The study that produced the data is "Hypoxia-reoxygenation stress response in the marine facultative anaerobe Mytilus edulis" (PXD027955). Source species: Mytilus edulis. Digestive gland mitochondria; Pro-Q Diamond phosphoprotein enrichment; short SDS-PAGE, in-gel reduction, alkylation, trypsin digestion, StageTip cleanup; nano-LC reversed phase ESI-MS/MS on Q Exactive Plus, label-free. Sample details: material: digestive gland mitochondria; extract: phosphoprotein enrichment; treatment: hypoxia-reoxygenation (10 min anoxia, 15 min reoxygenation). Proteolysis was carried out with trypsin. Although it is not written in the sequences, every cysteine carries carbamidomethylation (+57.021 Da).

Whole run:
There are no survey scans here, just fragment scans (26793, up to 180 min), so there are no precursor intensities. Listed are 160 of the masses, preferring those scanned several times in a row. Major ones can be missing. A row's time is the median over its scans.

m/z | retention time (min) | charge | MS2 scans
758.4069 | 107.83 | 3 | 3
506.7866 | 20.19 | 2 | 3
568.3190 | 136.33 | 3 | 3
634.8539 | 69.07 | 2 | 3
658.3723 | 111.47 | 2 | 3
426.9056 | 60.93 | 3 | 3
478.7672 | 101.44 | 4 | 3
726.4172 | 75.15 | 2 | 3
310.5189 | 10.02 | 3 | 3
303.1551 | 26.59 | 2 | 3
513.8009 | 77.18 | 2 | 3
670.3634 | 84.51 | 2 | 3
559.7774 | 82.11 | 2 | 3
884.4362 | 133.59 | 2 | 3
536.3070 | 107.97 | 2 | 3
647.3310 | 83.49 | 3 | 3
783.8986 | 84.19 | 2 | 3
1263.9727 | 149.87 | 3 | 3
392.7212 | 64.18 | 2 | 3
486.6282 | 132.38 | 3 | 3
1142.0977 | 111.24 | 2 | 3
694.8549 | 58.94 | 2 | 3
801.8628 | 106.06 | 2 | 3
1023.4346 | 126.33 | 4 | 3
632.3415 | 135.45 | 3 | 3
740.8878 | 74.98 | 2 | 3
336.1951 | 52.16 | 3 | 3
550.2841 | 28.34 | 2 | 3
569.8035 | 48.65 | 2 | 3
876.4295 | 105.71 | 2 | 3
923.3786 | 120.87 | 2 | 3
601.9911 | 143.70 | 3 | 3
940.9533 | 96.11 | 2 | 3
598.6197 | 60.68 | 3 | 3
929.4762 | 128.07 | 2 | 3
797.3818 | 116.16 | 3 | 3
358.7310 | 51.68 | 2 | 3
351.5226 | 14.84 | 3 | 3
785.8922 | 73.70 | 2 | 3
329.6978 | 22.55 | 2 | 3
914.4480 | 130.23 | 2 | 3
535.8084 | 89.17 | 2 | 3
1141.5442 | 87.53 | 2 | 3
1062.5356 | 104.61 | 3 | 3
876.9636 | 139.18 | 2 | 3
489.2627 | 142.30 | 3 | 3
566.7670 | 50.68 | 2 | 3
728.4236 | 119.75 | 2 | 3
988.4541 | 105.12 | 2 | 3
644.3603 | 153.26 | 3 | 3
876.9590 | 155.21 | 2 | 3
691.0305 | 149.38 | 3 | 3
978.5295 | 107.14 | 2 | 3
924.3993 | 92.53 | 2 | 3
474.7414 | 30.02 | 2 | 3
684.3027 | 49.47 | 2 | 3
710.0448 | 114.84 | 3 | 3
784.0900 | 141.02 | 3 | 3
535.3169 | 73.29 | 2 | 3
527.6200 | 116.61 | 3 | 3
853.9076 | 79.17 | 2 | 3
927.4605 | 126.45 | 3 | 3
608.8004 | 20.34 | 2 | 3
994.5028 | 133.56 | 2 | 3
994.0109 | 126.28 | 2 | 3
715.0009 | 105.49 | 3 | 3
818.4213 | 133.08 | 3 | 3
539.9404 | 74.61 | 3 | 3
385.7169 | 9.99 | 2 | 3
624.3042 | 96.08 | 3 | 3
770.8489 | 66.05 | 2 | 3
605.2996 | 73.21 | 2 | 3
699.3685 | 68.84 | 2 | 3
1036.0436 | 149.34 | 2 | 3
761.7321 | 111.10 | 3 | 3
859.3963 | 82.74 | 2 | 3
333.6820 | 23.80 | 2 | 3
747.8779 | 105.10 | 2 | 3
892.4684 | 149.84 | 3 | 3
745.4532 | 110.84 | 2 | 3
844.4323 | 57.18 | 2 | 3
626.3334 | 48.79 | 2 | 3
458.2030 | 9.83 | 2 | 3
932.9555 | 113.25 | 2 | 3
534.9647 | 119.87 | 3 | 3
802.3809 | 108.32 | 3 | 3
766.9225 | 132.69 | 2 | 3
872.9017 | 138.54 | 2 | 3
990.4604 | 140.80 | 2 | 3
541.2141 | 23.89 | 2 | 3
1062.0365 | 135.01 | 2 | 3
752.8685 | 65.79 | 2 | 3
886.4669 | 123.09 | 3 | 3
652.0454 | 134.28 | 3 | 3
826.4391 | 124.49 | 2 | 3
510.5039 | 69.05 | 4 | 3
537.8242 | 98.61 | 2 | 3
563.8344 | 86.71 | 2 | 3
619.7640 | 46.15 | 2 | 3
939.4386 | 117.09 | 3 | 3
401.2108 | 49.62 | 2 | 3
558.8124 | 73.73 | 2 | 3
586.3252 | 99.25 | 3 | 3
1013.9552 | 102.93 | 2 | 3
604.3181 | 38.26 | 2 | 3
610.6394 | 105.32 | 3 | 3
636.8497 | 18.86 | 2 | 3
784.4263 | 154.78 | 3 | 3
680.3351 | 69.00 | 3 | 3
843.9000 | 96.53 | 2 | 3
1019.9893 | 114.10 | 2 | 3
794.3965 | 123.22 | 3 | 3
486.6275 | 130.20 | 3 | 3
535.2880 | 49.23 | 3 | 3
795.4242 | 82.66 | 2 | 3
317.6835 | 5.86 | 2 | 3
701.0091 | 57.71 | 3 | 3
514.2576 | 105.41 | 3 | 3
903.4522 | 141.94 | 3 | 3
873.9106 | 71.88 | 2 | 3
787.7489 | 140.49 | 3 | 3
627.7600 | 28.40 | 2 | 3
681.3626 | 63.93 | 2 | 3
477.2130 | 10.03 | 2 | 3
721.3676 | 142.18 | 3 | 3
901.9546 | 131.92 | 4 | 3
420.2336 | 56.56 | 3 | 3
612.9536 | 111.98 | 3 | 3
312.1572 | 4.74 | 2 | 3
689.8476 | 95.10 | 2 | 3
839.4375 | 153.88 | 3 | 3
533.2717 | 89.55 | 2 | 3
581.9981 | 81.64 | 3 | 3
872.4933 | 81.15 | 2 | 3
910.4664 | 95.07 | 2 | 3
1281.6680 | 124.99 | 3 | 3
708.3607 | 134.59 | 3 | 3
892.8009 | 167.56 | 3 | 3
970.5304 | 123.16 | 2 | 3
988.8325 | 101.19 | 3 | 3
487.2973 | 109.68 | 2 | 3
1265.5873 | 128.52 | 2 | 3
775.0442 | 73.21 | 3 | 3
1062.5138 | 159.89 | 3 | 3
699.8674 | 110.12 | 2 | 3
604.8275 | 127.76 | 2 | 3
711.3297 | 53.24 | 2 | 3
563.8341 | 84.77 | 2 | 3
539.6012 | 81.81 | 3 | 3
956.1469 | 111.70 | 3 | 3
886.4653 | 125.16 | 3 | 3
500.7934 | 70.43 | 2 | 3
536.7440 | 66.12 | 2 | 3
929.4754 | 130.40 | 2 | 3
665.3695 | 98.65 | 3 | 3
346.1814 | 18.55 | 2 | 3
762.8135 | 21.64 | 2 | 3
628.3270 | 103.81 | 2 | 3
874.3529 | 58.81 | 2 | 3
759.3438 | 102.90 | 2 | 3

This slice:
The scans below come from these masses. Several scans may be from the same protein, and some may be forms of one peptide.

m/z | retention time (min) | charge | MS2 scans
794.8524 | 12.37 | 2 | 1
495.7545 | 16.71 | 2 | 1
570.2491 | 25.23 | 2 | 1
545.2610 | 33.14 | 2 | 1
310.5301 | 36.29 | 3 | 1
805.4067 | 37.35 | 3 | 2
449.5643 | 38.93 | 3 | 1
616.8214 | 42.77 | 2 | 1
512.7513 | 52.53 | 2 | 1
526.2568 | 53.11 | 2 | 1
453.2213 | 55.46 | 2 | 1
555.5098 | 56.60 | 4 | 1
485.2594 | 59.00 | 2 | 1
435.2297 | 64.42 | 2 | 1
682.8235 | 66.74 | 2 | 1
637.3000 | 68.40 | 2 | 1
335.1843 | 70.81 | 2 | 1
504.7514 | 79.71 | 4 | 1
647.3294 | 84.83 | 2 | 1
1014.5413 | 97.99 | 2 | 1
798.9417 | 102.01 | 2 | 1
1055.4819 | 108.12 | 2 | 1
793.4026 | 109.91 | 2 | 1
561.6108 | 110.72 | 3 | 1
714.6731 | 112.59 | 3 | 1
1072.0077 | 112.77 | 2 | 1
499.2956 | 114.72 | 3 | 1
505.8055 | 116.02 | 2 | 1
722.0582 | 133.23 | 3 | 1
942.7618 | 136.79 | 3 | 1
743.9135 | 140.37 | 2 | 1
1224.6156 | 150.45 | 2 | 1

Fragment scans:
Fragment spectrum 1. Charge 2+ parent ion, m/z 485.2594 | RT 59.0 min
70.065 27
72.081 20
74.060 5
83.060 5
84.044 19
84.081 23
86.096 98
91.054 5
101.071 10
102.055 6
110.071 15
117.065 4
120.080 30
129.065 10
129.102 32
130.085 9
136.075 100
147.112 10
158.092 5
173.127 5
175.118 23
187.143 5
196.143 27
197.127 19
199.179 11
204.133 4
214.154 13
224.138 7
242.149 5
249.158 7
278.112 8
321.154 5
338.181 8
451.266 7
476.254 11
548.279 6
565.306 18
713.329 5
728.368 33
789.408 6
Putative IDs:
- QIYNLYR [50%]
- QLYNIYR [50%]
Protein: PAS domain-containing protein (MEDL_53758, A0A8S3U6T1)
Peak annotations for the first candidate: {"imm(Y)": 136.075, "imm(L/I)": 86.096, "y5": 728.368, "y1": 175.118, "imm(Q-NH3)": 84.044, "y4": 565.306, "a2": 214.154, "precursor-H2O++": 476.254, "a1": 101.071, "y2": 338.181, "YN internal": 278.112, "y3": 451.266, "b2-H2O": 224.138, "y4-NH3": 548.279, "y2-NH3": 321.154, "y1-NH3": 158.092, "b2": 242.149}

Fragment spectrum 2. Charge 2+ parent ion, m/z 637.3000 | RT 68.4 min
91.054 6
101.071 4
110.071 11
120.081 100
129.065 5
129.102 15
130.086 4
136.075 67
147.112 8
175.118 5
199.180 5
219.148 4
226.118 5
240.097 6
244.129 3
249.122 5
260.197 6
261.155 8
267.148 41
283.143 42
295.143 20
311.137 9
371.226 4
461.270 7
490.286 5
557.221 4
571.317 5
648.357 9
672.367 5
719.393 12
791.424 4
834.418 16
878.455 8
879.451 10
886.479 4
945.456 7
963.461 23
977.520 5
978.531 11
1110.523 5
Putative IDs:
- YFEDAGTTELK [99%]
Protein: PSMD12 (MEDL_23146, A0A8S3RQD4)
Peak annotations: {"imm(F)": 120.081, "imm(Y)": 136.075, "a2": 283.143, "y9": 963.461, "y8": 834.418, "y1-H2O": 129.102, "y7": 719.393, "y6": 648.357, "b2": 311.137, "y1": 147.112, "y9-H2O": 945.456, "y2": 260.197, "y4": 490.286, "y10": 1110.523, "AG internal": 129.065, "AG-CO internal": 101.071, "y1-NH3": 130.086, "y3-H2O": 371.226}
Likely interfering peptide: FFVSSGSVTVNK [z=2] - y2 261.155, b2 295.143, y4 461.270, y8 791.424, y9 878.455, y10 977.520

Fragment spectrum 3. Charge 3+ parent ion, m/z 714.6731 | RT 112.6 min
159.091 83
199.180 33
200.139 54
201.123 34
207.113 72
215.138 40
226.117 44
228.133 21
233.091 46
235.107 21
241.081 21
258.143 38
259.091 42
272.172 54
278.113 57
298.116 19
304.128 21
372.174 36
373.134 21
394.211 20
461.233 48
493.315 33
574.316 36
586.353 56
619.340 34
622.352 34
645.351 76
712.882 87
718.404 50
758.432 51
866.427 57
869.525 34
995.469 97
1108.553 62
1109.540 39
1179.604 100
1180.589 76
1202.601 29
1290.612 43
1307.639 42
Putative IDs:
- YNEELWQALEEDEFAKK [99%]
Protein: PLXNA (MEDL_1020, A0A8S3PQ76)
Peak annotations: {"y10": 1179.604, "y8": 995.469, "imm(W)": 159.091, "y9": 1108.553, "b2": 278.113, "y7": 866.427, "y11-NH3": 1290.612, "y11": 1307.639, "EEL internal": 372.174, "y5": 622.352, "y4": 493.315, "NEE internal": 373.134}

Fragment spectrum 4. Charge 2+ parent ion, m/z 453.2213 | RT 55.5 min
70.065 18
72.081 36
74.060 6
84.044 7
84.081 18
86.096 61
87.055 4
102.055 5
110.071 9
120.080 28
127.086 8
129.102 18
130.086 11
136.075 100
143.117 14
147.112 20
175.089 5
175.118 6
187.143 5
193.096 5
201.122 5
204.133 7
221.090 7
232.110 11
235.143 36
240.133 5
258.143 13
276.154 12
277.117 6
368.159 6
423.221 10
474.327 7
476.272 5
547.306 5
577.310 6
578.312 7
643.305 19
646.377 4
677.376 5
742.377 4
Putative IDs:
- YVGYFEK [90%]
Protein: TPTE (MEDL_4969, A0A8S3Q300)
Peak annotations: {"imm(Y)": 136.075, "imm(V)": 72.081, "a2": 235.143, "imm(F)": 120.080, "y1": 147.112, "y5": 643.305, "imm(K-NH3)": 84.081, "y1-H2O": 129.102, "y2-H2O": 258.143, "y2": 276.154, "y1-NH3": 130.086, "y3": 423.221, "imm(E-H2O)": 84.044, "GY internal": 221.090, "FE internal": 277.117, "GYF internal": 368.159, "imm(E)": 102.055, "GY-CO internal": 193.096, "y6": 742.377}

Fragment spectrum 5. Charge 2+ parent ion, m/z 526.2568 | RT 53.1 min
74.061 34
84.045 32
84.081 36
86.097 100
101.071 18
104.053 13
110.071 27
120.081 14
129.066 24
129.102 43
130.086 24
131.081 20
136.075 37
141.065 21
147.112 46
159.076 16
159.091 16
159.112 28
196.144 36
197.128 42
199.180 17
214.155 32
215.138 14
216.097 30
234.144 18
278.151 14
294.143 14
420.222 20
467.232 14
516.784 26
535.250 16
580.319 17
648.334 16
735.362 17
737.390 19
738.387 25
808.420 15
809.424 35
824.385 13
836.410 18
Putative IDs:
- TNTSLDWSK [99%]
Protein: DYNC1I (MEDL_37936, A0A8S3T6Y6)
Peak annotations: {"imm(L/I)": 86.097, "y1": 147.112, "y1-H2O": 129.102, "imm(K-NH3)": 84.081, "a1": 74.061, "b2": 216.097, "y1-NH3": 130.086, "y3": 420.222, "y2": 234.144, "y7": 836.410, "y6": 735.362, "y5": 648.334, "imm(W)": 159.091, "y4": 535.250}

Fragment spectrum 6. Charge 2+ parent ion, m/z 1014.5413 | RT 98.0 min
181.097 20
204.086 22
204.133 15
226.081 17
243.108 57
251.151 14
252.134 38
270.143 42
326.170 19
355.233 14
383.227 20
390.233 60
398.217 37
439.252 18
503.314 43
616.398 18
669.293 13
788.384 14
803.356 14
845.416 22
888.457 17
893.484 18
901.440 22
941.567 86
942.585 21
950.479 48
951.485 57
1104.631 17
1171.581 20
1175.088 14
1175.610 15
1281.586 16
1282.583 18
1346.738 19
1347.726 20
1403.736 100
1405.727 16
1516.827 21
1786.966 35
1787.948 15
Putative IDs:
- NQPTALGGGQYPEVIISVGK [99%]
Protein: PLXNA (MEDL_1020, A0A8S3PQ76)
Peak annotations: {"y14": 1403.736, "y9": 941.567, "y4": 390.233, "b2": 243.108, "y5": 503.314, "PTA internal": 270.143, "PTA-H2O internal": 252.134, "y15": 1516.827, "PTAL internal": 383.227, "PEV internal": 326.170, "y13": 1346.738, "y18++": 893.484, "y6": 616.398, "PEVI internal": 439.252, "b2-NH3": 226.081, "y10": 1104.631, "y2": 204.133}

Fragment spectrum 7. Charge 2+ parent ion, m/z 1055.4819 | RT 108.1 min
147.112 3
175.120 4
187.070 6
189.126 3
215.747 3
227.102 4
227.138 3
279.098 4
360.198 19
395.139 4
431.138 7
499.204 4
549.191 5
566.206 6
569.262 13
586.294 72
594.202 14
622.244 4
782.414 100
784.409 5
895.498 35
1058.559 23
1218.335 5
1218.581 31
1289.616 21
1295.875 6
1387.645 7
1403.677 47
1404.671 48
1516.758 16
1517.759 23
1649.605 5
Putative IDs:
- GEEDYINACYLPVPEANR [99%]
Protein: protein-tyrosine-phosphatase (MEDL_45482, A0A8S3TGL1)
Peak annotations: {"y7": 782.414, "y5": 586.294, "y12 M+1": 1404.671, "y12": 1403.677, "y8": 895.498, "y10": 1218.581, "y13 M+1": 1517.759, "y9": 1058.559, "y11": 1289.616, "y3": 360.198, "y13": 1516.758, "b5": 594.202, "y5-NH3": 569.262, "b4": 431.138, "a5": 566.206, "b2": 187.070, "DY internal": 279.098, "PE internal": 227.102, "ACY internal": 395.139, "y1": 175.120}

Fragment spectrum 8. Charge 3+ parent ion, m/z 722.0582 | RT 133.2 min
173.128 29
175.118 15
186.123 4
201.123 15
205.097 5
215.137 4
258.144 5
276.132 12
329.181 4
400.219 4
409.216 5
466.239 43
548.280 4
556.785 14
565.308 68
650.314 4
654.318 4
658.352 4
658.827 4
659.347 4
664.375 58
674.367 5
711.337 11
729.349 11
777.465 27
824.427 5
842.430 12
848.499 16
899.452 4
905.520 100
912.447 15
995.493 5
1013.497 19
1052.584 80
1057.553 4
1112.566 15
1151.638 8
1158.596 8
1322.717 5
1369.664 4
Putative IDs:
- TVGAAGSGAGIGNVFGALVVGYAR [99%]
Protein: ATPase protein 9 (MEDL_25008, A0A8S3RS49)
Peak annotations: {"y9": 905.520, "y10": 1052.584, "y5": 565.308, "y6": 664.375, "y4": 466.239, "a2": 173.128, "y7": 777.465, "b13": 1013.497, "y8": 848.499, "b14": 1112.566, "y1": 175.118, "b2": 201.123, "b11": 842.430, "FGA internal": 276.132, "b10": 729.349, "b10-H2O": 711.337, "FG internal": 205.097, "b13-H2O": 995.493, "y3": 409.216, "b3": 258.144, "y13": 1322.717, "b11-H2O": 824.427, "b5": 400.219, "b4": 329.181, "y5-NH3": 548.280, "b9-H2O": 654.318, "b12": 899.452}

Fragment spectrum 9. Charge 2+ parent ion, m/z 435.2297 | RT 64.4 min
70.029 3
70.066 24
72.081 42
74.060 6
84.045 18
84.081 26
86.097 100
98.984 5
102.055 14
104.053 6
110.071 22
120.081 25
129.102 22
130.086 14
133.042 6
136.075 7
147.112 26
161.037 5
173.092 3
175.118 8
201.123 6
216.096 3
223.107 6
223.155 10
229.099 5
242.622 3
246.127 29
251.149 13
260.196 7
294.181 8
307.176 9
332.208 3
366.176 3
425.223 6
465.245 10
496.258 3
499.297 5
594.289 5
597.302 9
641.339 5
Putative IDs: unidentified

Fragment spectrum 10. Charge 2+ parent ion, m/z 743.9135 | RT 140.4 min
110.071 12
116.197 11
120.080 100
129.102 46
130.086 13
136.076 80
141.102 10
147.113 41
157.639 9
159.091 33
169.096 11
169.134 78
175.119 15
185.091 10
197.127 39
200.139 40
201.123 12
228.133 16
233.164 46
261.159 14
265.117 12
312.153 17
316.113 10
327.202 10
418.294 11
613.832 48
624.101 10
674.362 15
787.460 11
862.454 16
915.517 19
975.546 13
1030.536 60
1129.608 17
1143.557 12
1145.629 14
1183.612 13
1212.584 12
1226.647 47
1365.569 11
Putative IDs:
- IFPVDQLVDEAIK [99%]
Protein: Enoyl-CoA hydratase, mitochondrial (MEDL_1856, A0A8S3PU57)
Peak annotations: {"imm(F)": 120.080, "PV-CO internal": 169.134, "y9": 1030.536, "y11++": 613.832, "y11": 1226.647, "y1-H2O": 129.102, "a2": 233.164, "y1": 147.113, "PV internal": 197.127, "y8": 915.517, "y10": 1129.608, "PVD internal": 312.153, "y6": 674.362, "b2": 261.159, "y1-NH3": 130.086, "y7": 787.460, "DEA internal": 316.113}

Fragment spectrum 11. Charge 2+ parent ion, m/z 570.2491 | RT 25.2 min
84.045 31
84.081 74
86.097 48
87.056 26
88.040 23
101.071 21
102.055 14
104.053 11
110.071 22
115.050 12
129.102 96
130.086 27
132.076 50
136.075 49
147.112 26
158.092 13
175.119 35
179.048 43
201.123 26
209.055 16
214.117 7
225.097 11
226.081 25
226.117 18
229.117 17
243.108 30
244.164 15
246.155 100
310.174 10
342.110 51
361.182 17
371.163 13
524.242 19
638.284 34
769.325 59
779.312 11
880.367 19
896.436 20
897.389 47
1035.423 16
Putative IDs:
- NQQMNYDAR [99%]
Protein: Wiskott-Aldrich syndrome protein family member (MEDL_65504, A0A8S3VA01)
Peak annotations: {"y2": 246.155, "y6": 769.325, "imm(Y)": 136.075, "y7": 897.389, "y1": 175.119, "y5": 638.284, "imm(Q-NH3)": 84.045, "b2": 243.108, "a1": 87.056, "b2-NH3": 226.081, "imm(D)": 88.040, "imm(Q)": 101.071, "y7-NH3": 880.367, "y4": 524.242, "y3": 361.182, "y1-NH3": 158.092, "b3": 371.163, "b6": 779.312, "imm(M)": 104.053, "b2-H2O": 225.097}

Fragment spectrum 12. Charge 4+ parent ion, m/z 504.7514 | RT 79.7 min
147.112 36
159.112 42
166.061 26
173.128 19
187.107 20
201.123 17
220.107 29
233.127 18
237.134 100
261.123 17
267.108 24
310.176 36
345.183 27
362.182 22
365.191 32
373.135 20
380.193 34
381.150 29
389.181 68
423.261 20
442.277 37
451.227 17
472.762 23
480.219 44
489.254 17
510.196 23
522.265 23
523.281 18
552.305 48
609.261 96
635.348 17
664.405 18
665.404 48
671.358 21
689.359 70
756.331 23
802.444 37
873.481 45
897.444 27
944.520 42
Putative IDs:
- VHQDEFNTTAALHELYK [99%]
Protein: PLXNA (MEDL_1020, A0A8S3PQ76)
Peak annotations: {"b2": 237.134, "b5": 609.261, "y5": 689.359, "y4": 552.305, "y7": 873.481, "b4": 480.219, "y8": 944.520, "y6": 802.444, "y2": 310.176, "y1": 147.112, "LHE internal": 380.193, "b3": 365.191, "HQD internal": 381.150, "y5++": 345.183, "HE internal": 267.108, "y8++": 472.762, "HQDE internal": 510.196, "b6": 756.331, "LHE-H2O internal": 362.182, "QDE internal": 373.135, "y3": 423.261, "y9++": 523.281, "ALHE internal": 451.227}

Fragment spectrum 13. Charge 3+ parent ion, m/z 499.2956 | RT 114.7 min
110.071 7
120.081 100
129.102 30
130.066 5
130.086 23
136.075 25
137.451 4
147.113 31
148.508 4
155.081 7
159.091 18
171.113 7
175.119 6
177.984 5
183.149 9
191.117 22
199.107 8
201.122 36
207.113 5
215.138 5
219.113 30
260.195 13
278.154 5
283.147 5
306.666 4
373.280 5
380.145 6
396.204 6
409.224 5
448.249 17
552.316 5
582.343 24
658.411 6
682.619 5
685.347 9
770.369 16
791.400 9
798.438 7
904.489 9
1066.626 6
Putative IDs:
- FALPGITHAVDLLK with an M+1 precursor [99%]
Protein: molybdopterin molybdotransferase (MEDL_69315, A0A8S3VR12)
Peak annotations: {"imm(F)": 120.081, "y1": 147.113, "y1-H2O": 129.102, "b2": 219.113, "y11++": 582.343, "y1-NH3": 130.086, "a2": 191.117, "y2": 260.195, "imm(H)": 110.071, "GI internal": 171.113, "PG internal": 155.081, "y10": 1066.626, "y6": 658.411, "IT internal": 215.138, "y3": 373.280}

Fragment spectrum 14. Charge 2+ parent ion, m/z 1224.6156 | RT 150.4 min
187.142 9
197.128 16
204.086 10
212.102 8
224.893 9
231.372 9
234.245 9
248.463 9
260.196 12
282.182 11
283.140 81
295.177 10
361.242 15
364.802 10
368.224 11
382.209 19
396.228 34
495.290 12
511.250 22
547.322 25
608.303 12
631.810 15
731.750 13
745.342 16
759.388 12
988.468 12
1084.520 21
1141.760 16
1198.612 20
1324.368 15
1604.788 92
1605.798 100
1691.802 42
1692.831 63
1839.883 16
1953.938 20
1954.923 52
Putative IDs:
- VPGQIDFSPYFLTSSFDWTIK [90%]
Protein: DYNC1I (MEDL_37936, A0A8S3T6Y6)
Peak annotations: {"y13 M+1": 1605.798, "y13": 1604.788, "PGQ internal": 283.140, "y14": 1691.802, "y4": 547.322, "PGQID internal": 511.250, "y9": 1084.520, "y16": 1953.938, "b4": 382.209, "b2": 197.128, "y3": 361.242, "b5": 495.290, "y2": 260.196}

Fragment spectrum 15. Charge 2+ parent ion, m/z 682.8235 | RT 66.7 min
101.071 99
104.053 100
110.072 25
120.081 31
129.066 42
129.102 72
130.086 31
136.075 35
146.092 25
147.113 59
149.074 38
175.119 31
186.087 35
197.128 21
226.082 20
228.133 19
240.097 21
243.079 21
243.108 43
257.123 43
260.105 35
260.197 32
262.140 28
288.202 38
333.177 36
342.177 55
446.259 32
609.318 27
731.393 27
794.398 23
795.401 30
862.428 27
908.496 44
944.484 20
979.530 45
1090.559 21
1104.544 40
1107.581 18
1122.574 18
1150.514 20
Putative IDs:
- MQNQMDNLELK with an M+1 precursor [99%]
Protein: PLXNA (MEDL_1020, A0A8S3PQ76)
Peak annotations: {"imm(M)": 104.053, "imm(Q)": 101.071, "y1-H2O": 129.102, "y1": 147.113, "y9": 1104.544, "b2": 260.105, "y2": 260.197, "y1-NH3": 130.086, "y7": 862.428, "y6": 731.393, "b2-NH3": 243.079}

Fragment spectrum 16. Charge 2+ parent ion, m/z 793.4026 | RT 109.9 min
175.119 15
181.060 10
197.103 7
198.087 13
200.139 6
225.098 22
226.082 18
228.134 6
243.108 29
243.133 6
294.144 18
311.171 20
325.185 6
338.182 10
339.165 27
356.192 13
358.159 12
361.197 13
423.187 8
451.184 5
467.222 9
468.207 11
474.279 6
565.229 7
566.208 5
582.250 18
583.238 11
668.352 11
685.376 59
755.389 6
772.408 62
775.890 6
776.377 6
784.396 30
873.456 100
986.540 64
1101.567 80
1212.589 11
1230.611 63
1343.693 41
Putative IDs:
- QNLEDLTSPNLWR [99%]
Protein: AQP4 (MEDL_45164, A0A8S3TG22)
Peak annotations: {"y7": 873.456, "y9": 1101.567, "y8": 986.540, "y10": 1230.611, "y6": 772.408, "y5": 685.376, "y11": 1343.693, "precursor-H2O++": 784.396, "b2": 243.108, "b3-NH3": 339.165, "b2-H2O": 225.098, "b2-NH3": 226.082, "b5-H2O": 582.250, "y1": 175.119, "y2": 361.197, "b3": 356.192, "LED internal": 358.159, "b5-NH3": 583.238, "b4-NH3": 468.207, "y10-H2O": 1212.589, "y5-NH3": 668.352, "b3-H2O": 338.182, "b4-H2O": 467.222, "NL-CO internal": 200.139, "NL internal": 228.134, "LE internal": 243.133, "y6-NH3": 755.389, "PNL internal": 325.185, "y3": 474.279}

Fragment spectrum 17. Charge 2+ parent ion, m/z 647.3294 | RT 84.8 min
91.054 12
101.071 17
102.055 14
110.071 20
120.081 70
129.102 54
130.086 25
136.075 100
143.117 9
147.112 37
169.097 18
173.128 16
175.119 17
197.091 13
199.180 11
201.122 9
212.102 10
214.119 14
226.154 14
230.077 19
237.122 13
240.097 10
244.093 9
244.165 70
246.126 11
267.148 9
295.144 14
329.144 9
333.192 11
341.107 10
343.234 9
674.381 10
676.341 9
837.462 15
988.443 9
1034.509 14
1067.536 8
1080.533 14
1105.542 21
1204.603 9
Putative IDs:
- VNDGAYMSLVPK [99%]
Protein: PLXNA (MEDL_1020, A0A8S3PQ76)
Peak annotations: {"imm(Y)": 136.075, "y2": 244.165, "y1-H2O": 129.102, "y1": 147.112, "y1-NH3": 130.086, "ND internal": 230.077, "SL-CO internal": 173.128, "y7": 837.462, "y10": 1080.533, "y2-H2O": 226.154, "b2": 214.119, "b2-NH3": 197.091, "y6": 674.381, "DGA internal": 244.093, "y3": 343.234, "b3": 329.144, "SL internal": 201.122}

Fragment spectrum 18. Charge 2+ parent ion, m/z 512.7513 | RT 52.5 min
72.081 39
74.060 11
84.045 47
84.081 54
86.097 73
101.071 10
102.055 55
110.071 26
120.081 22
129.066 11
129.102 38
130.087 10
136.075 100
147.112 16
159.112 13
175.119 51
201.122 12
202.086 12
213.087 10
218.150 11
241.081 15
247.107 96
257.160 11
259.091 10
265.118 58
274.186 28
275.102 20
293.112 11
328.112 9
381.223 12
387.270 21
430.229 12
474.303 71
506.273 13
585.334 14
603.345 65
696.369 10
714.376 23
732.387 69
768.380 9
Putative IDs:
- EYEESLVR [99%]
Protein: Dynein light intermediate chain (MEDL_25344, A0A8S3RSU2)
Peak annotations: {"imm(Y)": 136.075, "imm(L/I)": 86.097, "y4": 474.303, "y6": 732.387, "y5": 603.345, "a2": 265.118, "a1": 102.055, "y1": 175.119, "imm(E-H2O)": 84.045, "imm(V)": 72.081, "y2": 274.186, "y6-H2O": 714.376, "y3": 387.270, "b2-H2O": 275.102, "EE-H2O internal": 241.081, "y5-H2O": 585.334, "SL internal": 201.122, "b2": 293.112, "y2-NH3": 257.160, "EE internal": 259.091}

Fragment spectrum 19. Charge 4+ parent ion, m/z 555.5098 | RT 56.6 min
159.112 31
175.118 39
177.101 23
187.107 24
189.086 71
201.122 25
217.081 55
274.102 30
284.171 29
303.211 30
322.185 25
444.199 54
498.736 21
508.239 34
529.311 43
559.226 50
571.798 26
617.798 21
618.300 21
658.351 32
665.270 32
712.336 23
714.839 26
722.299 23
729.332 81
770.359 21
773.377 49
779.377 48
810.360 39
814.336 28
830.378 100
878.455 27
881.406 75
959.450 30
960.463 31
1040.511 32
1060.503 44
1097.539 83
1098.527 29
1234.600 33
Putative IDs:
- AGISEGFEGHHGPITGIDCHK [90%]
Protein: DYNC1I (MEDL_37936, A0A8S3T6Y6)
Peak annotations: {"y7": 830.378, "y10": 1097.539, "y6": 729.332, "y16++": 881.406, "SE-CO internal": 189.086, "SE internal": 217.081, "y3": 444.199, "y4": 559.226, "y11": 1234.600, "y9": 1040.511, "SEG internal": 274.102, "y2": 284.171, "y13++": 714.839, "IS internal": 201.122, "y14-H2O++": 770.359, "y11++ M+1": 618.300, "y11++": 617.798}

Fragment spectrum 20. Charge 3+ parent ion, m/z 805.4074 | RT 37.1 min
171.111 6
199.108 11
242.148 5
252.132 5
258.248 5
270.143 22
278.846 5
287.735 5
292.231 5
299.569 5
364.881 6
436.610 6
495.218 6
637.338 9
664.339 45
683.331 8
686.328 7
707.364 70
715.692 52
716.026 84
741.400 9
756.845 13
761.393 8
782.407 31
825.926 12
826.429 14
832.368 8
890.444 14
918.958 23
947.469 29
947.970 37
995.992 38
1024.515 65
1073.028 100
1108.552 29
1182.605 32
Putative IDs:
- TPAPGPGGESPQRPPAGTSTTTPPR [90%]
Protein: Dynein light intermediate chain (MEDL_25344, A0A8S3RSU2)
Peak annotations: {"y22++": 1073.028, "y22+++ M+1": 716.026, "y21++": 1024.515, "y22+++": 715.692, "y20++": 995.992, "y19++ M+1": 947.970, "y12": 1182.605, "y15++": 782.407, "y23++": 1108.552, "y19++": 947.469, "y18++": 918.958, "b3": 270.143, "y16++ M+1": 826.429, "y17++": 890.444, "y16++": 825.926, "b2": 199.108, "a2": 171.111, "PGPGGE internal": 495.218, "a3": 242.148, "b3-H2O": 252.132}

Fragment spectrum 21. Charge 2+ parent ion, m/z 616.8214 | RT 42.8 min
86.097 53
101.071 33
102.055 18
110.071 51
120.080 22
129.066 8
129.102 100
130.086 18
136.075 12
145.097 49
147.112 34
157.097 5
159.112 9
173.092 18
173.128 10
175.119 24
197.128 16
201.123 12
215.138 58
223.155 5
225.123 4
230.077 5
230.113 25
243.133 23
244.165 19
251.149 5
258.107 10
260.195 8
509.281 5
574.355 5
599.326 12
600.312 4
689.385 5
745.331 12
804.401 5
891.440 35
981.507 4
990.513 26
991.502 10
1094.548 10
Putative IDs:
- EIVSDDADKIK [99%]
Protein: molybdopterin molybdotransferase (MEDL_69315, A0A8S3VR12)
Peak annotations: {"y1-H2O": 129.102, "a2": 215.138, "imm(L/I)": 86.097, "y8": 891.440, "y1": 147.112, "y9": 990.513, "b2": 243.133, "a1": 102.055, "y1-NH3": 130.086, "y2": 260.195, "y7": 804.401, "y6": 689.385, "y5": 574.355, "b2-H2O": 225.123}

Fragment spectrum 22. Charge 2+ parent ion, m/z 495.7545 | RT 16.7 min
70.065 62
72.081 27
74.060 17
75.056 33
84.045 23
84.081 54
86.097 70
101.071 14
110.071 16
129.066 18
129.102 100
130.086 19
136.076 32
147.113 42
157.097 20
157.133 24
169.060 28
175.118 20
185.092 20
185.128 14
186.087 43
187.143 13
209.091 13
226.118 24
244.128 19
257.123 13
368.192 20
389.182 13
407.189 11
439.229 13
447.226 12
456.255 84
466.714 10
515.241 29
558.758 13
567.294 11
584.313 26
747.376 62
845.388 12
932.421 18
Putative IDs:
- DKYQPPSR [85%]
- something else [15%]
Protein: PLXNA (MEDL_1020, A0A8S3PQ76)
Peak annotations: {"y4": 456.255, "y6": 747.376, "imm(P)": 70.065, "imm(K-NH3)": 84.081, "imm(Y)": 136.076, "y5": 584.313, "b2-H2O": 226.118, "imm(Q-NH3)": 84.045, "y1": 175.118, "b2": 244.128, "imm(Q)": 101.071, "y4-NH3": 439.229, "b3-H2O": 389.182, "b3": 407.189}

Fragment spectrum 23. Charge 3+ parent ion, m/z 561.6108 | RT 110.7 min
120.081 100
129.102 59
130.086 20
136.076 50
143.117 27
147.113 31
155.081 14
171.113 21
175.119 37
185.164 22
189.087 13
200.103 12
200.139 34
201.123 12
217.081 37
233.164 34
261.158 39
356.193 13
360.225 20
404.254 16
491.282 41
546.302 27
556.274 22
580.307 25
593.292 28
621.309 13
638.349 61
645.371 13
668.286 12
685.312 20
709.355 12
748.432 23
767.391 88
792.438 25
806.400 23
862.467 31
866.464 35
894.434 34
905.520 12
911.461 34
Putative IDs: unassigned

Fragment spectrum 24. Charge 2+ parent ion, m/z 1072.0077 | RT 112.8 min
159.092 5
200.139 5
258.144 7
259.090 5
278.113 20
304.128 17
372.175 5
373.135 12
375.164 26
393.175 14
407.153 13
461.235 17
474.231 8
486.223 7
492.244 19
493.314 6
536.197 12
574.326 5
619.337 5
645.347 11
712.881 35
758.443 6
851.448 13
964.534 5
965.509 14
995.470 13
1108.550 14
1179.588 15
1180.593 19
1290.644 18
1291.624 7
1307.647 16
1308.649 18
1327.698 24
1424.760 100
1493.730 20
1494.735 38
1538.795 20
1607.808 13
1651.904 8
Putative IDs:
- YNEELWQALEEDEFAKK with an M+1 precursor [99%]
Protein: PLXNA (MEDL_1020, A0A8S3PQ76)
Peak annotations: {"y12 M+1": 1494.735, "y12": 1493.730, "b2": 278.113, "y10 M+1": 1180.593, "y11 M+1": 1308.649, "y11": 1307.647, "y10": 1179.588, "y9": 1108.550, "y8": 995.470, "b3": 407.153, "NEE internal": 373.135, "b4": 536.197, "y4": 493.314, "EEL internal": 372.175, "imm(W)": 159.092}

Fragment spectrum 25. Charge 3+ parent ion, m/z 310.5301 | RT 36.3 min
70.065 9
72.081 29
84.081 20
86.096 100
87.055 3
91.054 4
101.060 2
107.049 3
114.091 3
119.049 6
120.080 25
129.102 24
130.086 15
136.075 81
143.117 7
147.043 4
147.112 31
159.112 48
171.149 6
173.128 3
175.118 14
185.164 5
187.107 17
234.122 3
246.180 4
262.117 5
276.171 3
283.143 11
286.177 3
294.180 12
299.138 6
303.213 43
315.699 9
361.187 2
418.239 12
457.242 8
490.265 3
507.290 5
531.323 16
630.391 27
Putative IDs:
- LSVVIDKR [99%]
Protein: PLXNA (MEDL_1020, A0A8S3PQ76)
Peak annotations: {"imm(L/I)": 86.096, "y2": 303.213, "imm(V)": 72.081, "y5": 630.391, "imm(K-NH3)": 84.081, "y4": 531.323, "y1": 175.118, "y3": 418.239, "y5++": 315.699, "a2": 173.128, "SVV internal": 286.177}

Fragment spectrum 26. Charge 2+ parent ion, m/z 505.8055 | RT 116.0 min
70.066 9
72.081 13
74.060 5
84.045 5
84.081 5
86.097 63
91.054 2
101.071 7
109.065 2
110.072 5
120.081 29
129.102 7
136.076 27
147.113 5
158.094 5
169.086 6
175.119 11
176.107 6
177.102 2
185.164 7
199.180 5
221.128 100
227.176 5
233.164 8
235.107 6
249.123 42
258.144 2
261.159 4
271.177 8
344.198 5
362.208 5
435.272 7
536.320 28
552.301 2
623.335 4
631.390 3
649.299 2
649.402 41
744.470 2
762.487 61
Putative IDs:
- TFLLTFIR [99%]
Protein: PLXNA (MEDL_1020, A0A8S3PQ76)
Peak annotations: {"a2": 221.128, "imm(L/I)": 86.097, "y6": 762.487, "b2": 249.123, "y5": 649.402, "imm(F)": 120.081, "y4": 536.320, "y1": 175.119, "y2-NH3": 271.177, "FL-CO internal": 233.164, "y3": 435.272, "b3": 362.208, "LL-CO internal": 199.180, "LL internal": 227.176, "y1-NH3": 158.094, "a1": 74.060, "b3-H2O": 344.198, "FL internal": 261.159, "y5-H2O": 631.390, "y6-H2O": 744.470}

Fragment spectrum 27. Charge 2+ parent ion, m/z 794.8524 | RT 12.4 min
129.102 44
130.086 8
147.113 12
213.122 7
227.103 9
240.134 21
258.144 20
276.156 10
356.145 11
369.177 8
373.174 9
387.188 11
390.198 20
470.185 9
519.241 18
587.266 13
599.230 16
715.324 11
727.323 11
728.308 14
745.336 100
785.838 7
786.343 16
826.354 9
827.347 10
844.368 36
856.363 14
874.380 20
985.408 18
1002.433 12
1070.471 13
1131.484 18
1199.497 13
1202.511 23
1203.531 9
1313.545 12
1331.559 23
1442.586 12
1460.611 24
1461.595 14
Putative IDs:
- KEEAEQEPEENEK [99%]
Protein: AQP4 (MEDL_45164, A0A8S3TG22)
Peak annotations: {"y6": 745.336, "y1-H2O": 129.102, "b7": 844.368, "y12": 1460.611, "y10": 1202.511, "y11": 1331.559, "b2-H2O": 240.134, "y7": 874.380, "b2": 258.144, "y3": 390.198, "y8-NH3": 985.408, "y9": 1131.484, "y4": 519.241, "PEENE internal": 599.230, "precursor-NH3++": 786.343, "y7-H2O": 856.363, "y6-NH3": 728.308, "b5": 587.266, "b9": 1070.471, "b10": 1199.497, "y8": 1002.433, "b12": 1442.586, "y1": 147.113, "b11": 1313.545, "b6": 715.324, "b3": 387.188, "EPE internal": 356.145, "y6-H2O": 727.323, "b7-NH3": 827.347, "y2": 276.156, "y6++": 373.174, "b7-H2O": 826.354, "PEEN internal": 470.185, "EP internal": 227.103, "b3-H2O": 369.177, "y1-NH3": 130.086, "precursor-H2O++": 785.838}

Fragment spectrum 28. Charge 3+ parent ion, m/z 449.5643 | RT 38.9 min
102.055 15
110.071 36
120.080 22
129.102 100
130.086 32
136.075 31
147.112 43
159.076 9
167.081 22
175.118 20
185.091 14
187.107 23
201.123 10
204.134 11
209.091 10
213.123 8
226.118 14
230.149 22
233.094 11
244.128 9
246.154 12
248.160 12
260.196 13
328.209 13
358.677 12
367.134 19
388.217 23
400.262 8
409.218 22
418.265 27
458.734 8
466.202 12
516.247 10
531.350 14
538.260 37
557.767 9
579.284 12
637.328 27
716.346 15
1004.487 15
Putative IDs:
- VDKDQDDIGTLK [90%]
Protein: TPTE (MEDL_4969, A0A8S3Q300)
Peak annotations: {"y1-H2O": 129.102, "y1": 147.112, "y1-NH3": 130.086, "y4": 418.265, "a2": 187.107, "y9": 1004.487, "y5": 531.350, "y2": 260.196, "y4-NH3++": 201.123}

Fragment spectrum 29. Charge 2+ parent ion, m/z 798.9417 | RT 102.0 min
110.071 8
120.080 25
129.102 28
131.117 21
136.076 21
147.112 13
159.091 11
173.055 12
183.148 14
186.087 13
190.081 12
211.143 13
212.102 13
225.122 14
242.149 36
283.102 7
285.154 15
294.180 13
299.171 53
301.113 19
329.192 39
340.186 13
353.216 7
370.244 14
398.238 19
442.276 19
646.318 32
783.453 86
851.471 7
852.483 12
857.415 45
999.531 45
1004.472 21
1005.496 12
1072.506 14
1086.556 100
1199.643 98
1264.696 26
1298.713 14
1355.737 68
Putative IDs:
- LQGVLSSEPLMLPGR [99%]
Protein: proton-translocating NAD(P)(+) transhydrogenase (MEDL_67650, A0A8S3VGK0)
Peak annotations: {"y10": 1086.556, "y11": 1199.643, "y7": 783.453, "y13": 1355.737, "b3": 299.171, "y9": 999.531, "y3": 329.192, "b2": 242.149, "y4": 442.276, "b4": 398.238, "QGV internal": 285.154, "b2-NH3": 225.122, "a4": 370.244, "PL-CO internal": 183.148, "y12": 1298.713, "PL internal": 211.143, "EPL internal": 340.186, "QG internal": 186.087}

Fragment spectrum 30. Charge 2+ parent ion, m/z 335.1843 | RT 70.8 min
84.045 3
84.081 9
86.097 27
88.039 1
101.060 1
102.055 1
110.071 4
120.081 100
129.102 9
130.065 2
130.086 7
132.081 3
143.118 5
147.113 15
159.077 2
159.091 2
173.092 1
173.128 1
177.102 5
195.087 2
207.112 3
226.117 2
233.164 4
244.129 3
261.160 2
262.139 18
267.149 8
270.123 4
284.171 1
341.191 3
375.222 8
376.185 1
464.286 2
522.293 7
Putative IDs: not identified

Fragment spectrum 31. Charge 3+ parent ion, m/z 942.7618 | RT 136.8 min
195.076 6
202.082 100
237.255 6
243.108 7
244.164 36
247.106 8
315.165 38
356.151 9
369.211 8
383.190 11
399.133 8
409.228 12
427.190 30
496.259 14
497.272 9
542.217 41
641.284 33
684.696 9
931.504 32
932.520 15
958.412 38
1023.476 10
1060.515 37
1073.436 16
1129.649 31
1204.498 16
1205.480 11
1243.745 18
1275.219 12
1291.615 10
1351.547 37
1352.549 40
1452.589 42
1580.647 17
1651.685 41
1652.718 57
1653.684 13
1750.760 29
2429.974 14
Putative IDs:
- SNIVDSCLSVVAQTFMDSCSQSPHR with an M+1 precursor [99%]
Protein: PLXNA (MEDL_1020, A0A8S3PQ76)
Peak annotations: {"b2": 202.082, "y12": 1452.589, "y14": 1651.685, "y11 M+1": 1352.549, "b3": 315.165, "y8": 958.412, "y11": 1351.547, "y7-H2O++": 427.190, "y15": 1750.760, "y13": 1580.647, "y9": 1073.436, "y4": 496.259, "y3": 409.228}

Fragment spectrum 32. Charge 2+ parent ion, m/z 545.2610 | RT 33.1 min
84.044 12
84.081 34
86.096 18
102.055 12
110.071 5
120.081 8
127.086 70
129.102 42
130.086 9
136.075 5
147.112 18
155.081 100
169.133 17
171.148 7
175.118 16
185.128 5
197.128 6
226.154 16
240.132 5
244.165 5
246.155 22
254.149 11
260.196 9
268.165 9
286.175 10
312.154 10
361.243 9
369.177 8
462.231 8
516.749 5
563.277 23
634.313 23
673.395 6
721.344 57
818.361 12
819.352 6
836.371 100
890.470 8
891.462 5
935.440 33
Putative IDs:
- GPVDSATSEAR [99%]
Protein: PLXNA (MEDL_1020, A0A8S3PQ76)
Peak annotations: {"b2": 155.081, "y8": 836.371, "a2": 127.086, "y7": 721.344, "y9": 935.440, "y5": 563.277, "y6": 634.313, "y2": 246.155, "PV-CO internal": 169.133, "y1": 175.118, "a3": 226.154, "y8-H2O": 818.361, "imm(E-H2O)": 84.044, "imm(E)": 102.055, "b3": 254.149, "PVD internal": 312.154, "b4": 369.177, "y4": 462.231, "PV internal": 197.128, "y8-NH3": 819.352, "y10++": 516.749}

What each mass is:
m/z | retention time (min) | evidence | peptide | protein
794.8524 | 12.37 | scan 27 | KEEAEQEPEENEK | AQP4 (A0A8S3TG22)
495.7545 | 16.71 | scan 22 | DKYQPPSR | PLXNA (A0A8S3PQ76)
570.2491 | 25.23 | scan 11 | NQQMNYDAR | Wiskott-Aldrich syndrome protein family member (A0A8S3VA01)
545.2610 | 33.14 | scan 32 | GPVDSATSEAR | PLXNA (A0A8S3PQ76)
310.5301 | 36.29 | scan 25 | LSVVIDKR | PLXNA (A0A8S3PQ76)
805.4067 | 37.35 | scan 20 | TPAPGPGGESPQRPPAGTSTTTPPR | Dynein light intermediate chain (A0A8S3RSU2)
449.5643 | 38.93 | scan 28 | VDKDQDDIGTLK | TPTE (A0A8S3Q300)
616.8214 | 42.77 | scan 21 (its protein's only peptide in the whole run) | EIVSDDADKIK | molybdopterin molybdotransferase (A0A8S3VR12) (rests on one peptide)
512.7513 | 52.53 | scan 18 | EYEESLVR | Dynein light intermediate chain (A0A8S3RSU2)
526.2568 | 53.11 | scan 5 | TNTSLDWSK | DYNC1I (A0A8S3T6Y6)
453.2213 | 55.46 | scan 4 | YVGYFEK | TPTE (A0A8S3Q300)
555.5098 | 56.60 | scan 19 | AGISEGFEGHHGPITGIDCHK | DYNC1I (A0A8S3T6Y6)
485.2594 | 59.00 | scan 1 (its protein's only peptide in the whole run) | QIYNLYR (I or L uncertain) | PAS domain-containing protein (A0A8S3U6T1) (rests on one peptide)
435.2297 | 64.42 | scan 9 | unknown | -
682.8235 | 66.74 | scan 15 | MQNQMDNLELK with an M+1 precursor | PLXNA (A0A8S3PQ76)
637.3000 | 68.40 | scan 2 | YFEDAGTTELK | PSMD12 (A0A8S3RQD4)
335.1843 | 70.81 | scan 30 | unknown | -
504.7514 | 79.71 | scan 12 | VHQDEFNTTAALHELYK | PLXNA (A0A8S3PQ76)
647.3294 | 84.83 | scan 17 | VNDGAYMSLVPK | PLXNA (A0A8S3PQ76)
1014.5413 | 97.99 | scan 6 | NQPTALGGGQYPEVIISVGK | PLXNA (A0A8S3PQ76)
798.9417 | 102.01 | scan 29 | LQGVLSSEPLMLPGR | proton-translocating NAD(P)(+) transhydrogenase (A0A8S3VGK0)
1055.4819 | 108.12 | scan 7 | GEEDYINACYLPVPEANR | protein-tyrosine-phosphatase (A0A8S3TGL1)
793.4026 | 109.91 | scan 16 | QNLEDLTSPNLWR | AQP4 (A0A8S3TG22)
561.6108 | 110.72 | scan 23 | unknown | -
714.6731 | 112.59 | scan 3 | YNEELWQALEEDEFAKK | PLXNA (A0A8S3PQ76)
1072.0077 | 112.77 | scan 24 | YNEELWQALEEDEFAKK with an M+1 precursor | PLXNA (A0A8S3PQ76)
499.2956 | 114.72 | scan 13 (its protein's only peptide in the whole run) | FALPGITHAVDLLK with an M+1 precursor | molybdopterin molybdotransferase (A0A8S3VR12) (rests on one peptide)
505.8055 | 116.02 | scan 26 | TFLLTFIR | PLXNA (A0A8S3PQ76)
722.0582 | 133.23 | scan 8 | TVGAAGSGAGIGNVFGALVVGYAR | ATPase protein 9 (A0A8S3RS49)
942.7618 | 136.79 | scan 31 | SNIVDSCLSVVAQTFMDSCSQSPHR with an M+1 precursor | PLXNA (A0A8S3PQ76)
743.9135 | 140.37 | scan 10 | IFPVDQLVDEAIK | Enoyl-CoA hydratase, mitochondrial (A0A8S3PU57)
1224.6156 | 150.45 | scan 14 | VPGQIDFSPYFLTSSFDWTIK | DYNC1I (A0A8S3T6Y6)

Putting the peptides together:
- Scans 3, 6, 12, 15, 17, 22, 24, 25, 26, 31 and 32: 10 peptides of PLXNA (MEDL_1020, A0A8S3PQ76). These scans cover residues 193-200, 474-481, 778-797, 855-865, 947-954, 1056-1066, 1180-1191, 1360-1384, 1435-1451 and 1456-1472 of its 1513 residues.
- Scans 4 and 28: 2 peptides of TPTE (MEDL_4969, A0A8S3Q300). These scans cover residues 38-49 and 389-395 of its 465 residues.
- Scans 5, 14 and 19: 3 peptides of DYNC1I (MEDL_37936, A0A8S3T6Y6). These scans cover residues 301-309 and 495-536 of its 672 residues.
- Scans 13 and 21: 2 peptides of molybdopterin molybdotransferase (MEDL_69315, A0A8S3VR12). These scans cover residues 52-62 and 152-165 of its 944 residues.
- Scans 16 and 27: 2 peptides of AQP4 (MEDL_45164, A0A8S3TG22). These scans cover residues 7-19 and 286-298 of its 306 residues.
- Scans 18 and 20: 2 peptides of Dynein light intermediate chain (MEDL_25344, A0A8S3RSU2). These scans cover residues 163-170 and 371-395 of its 485 residues.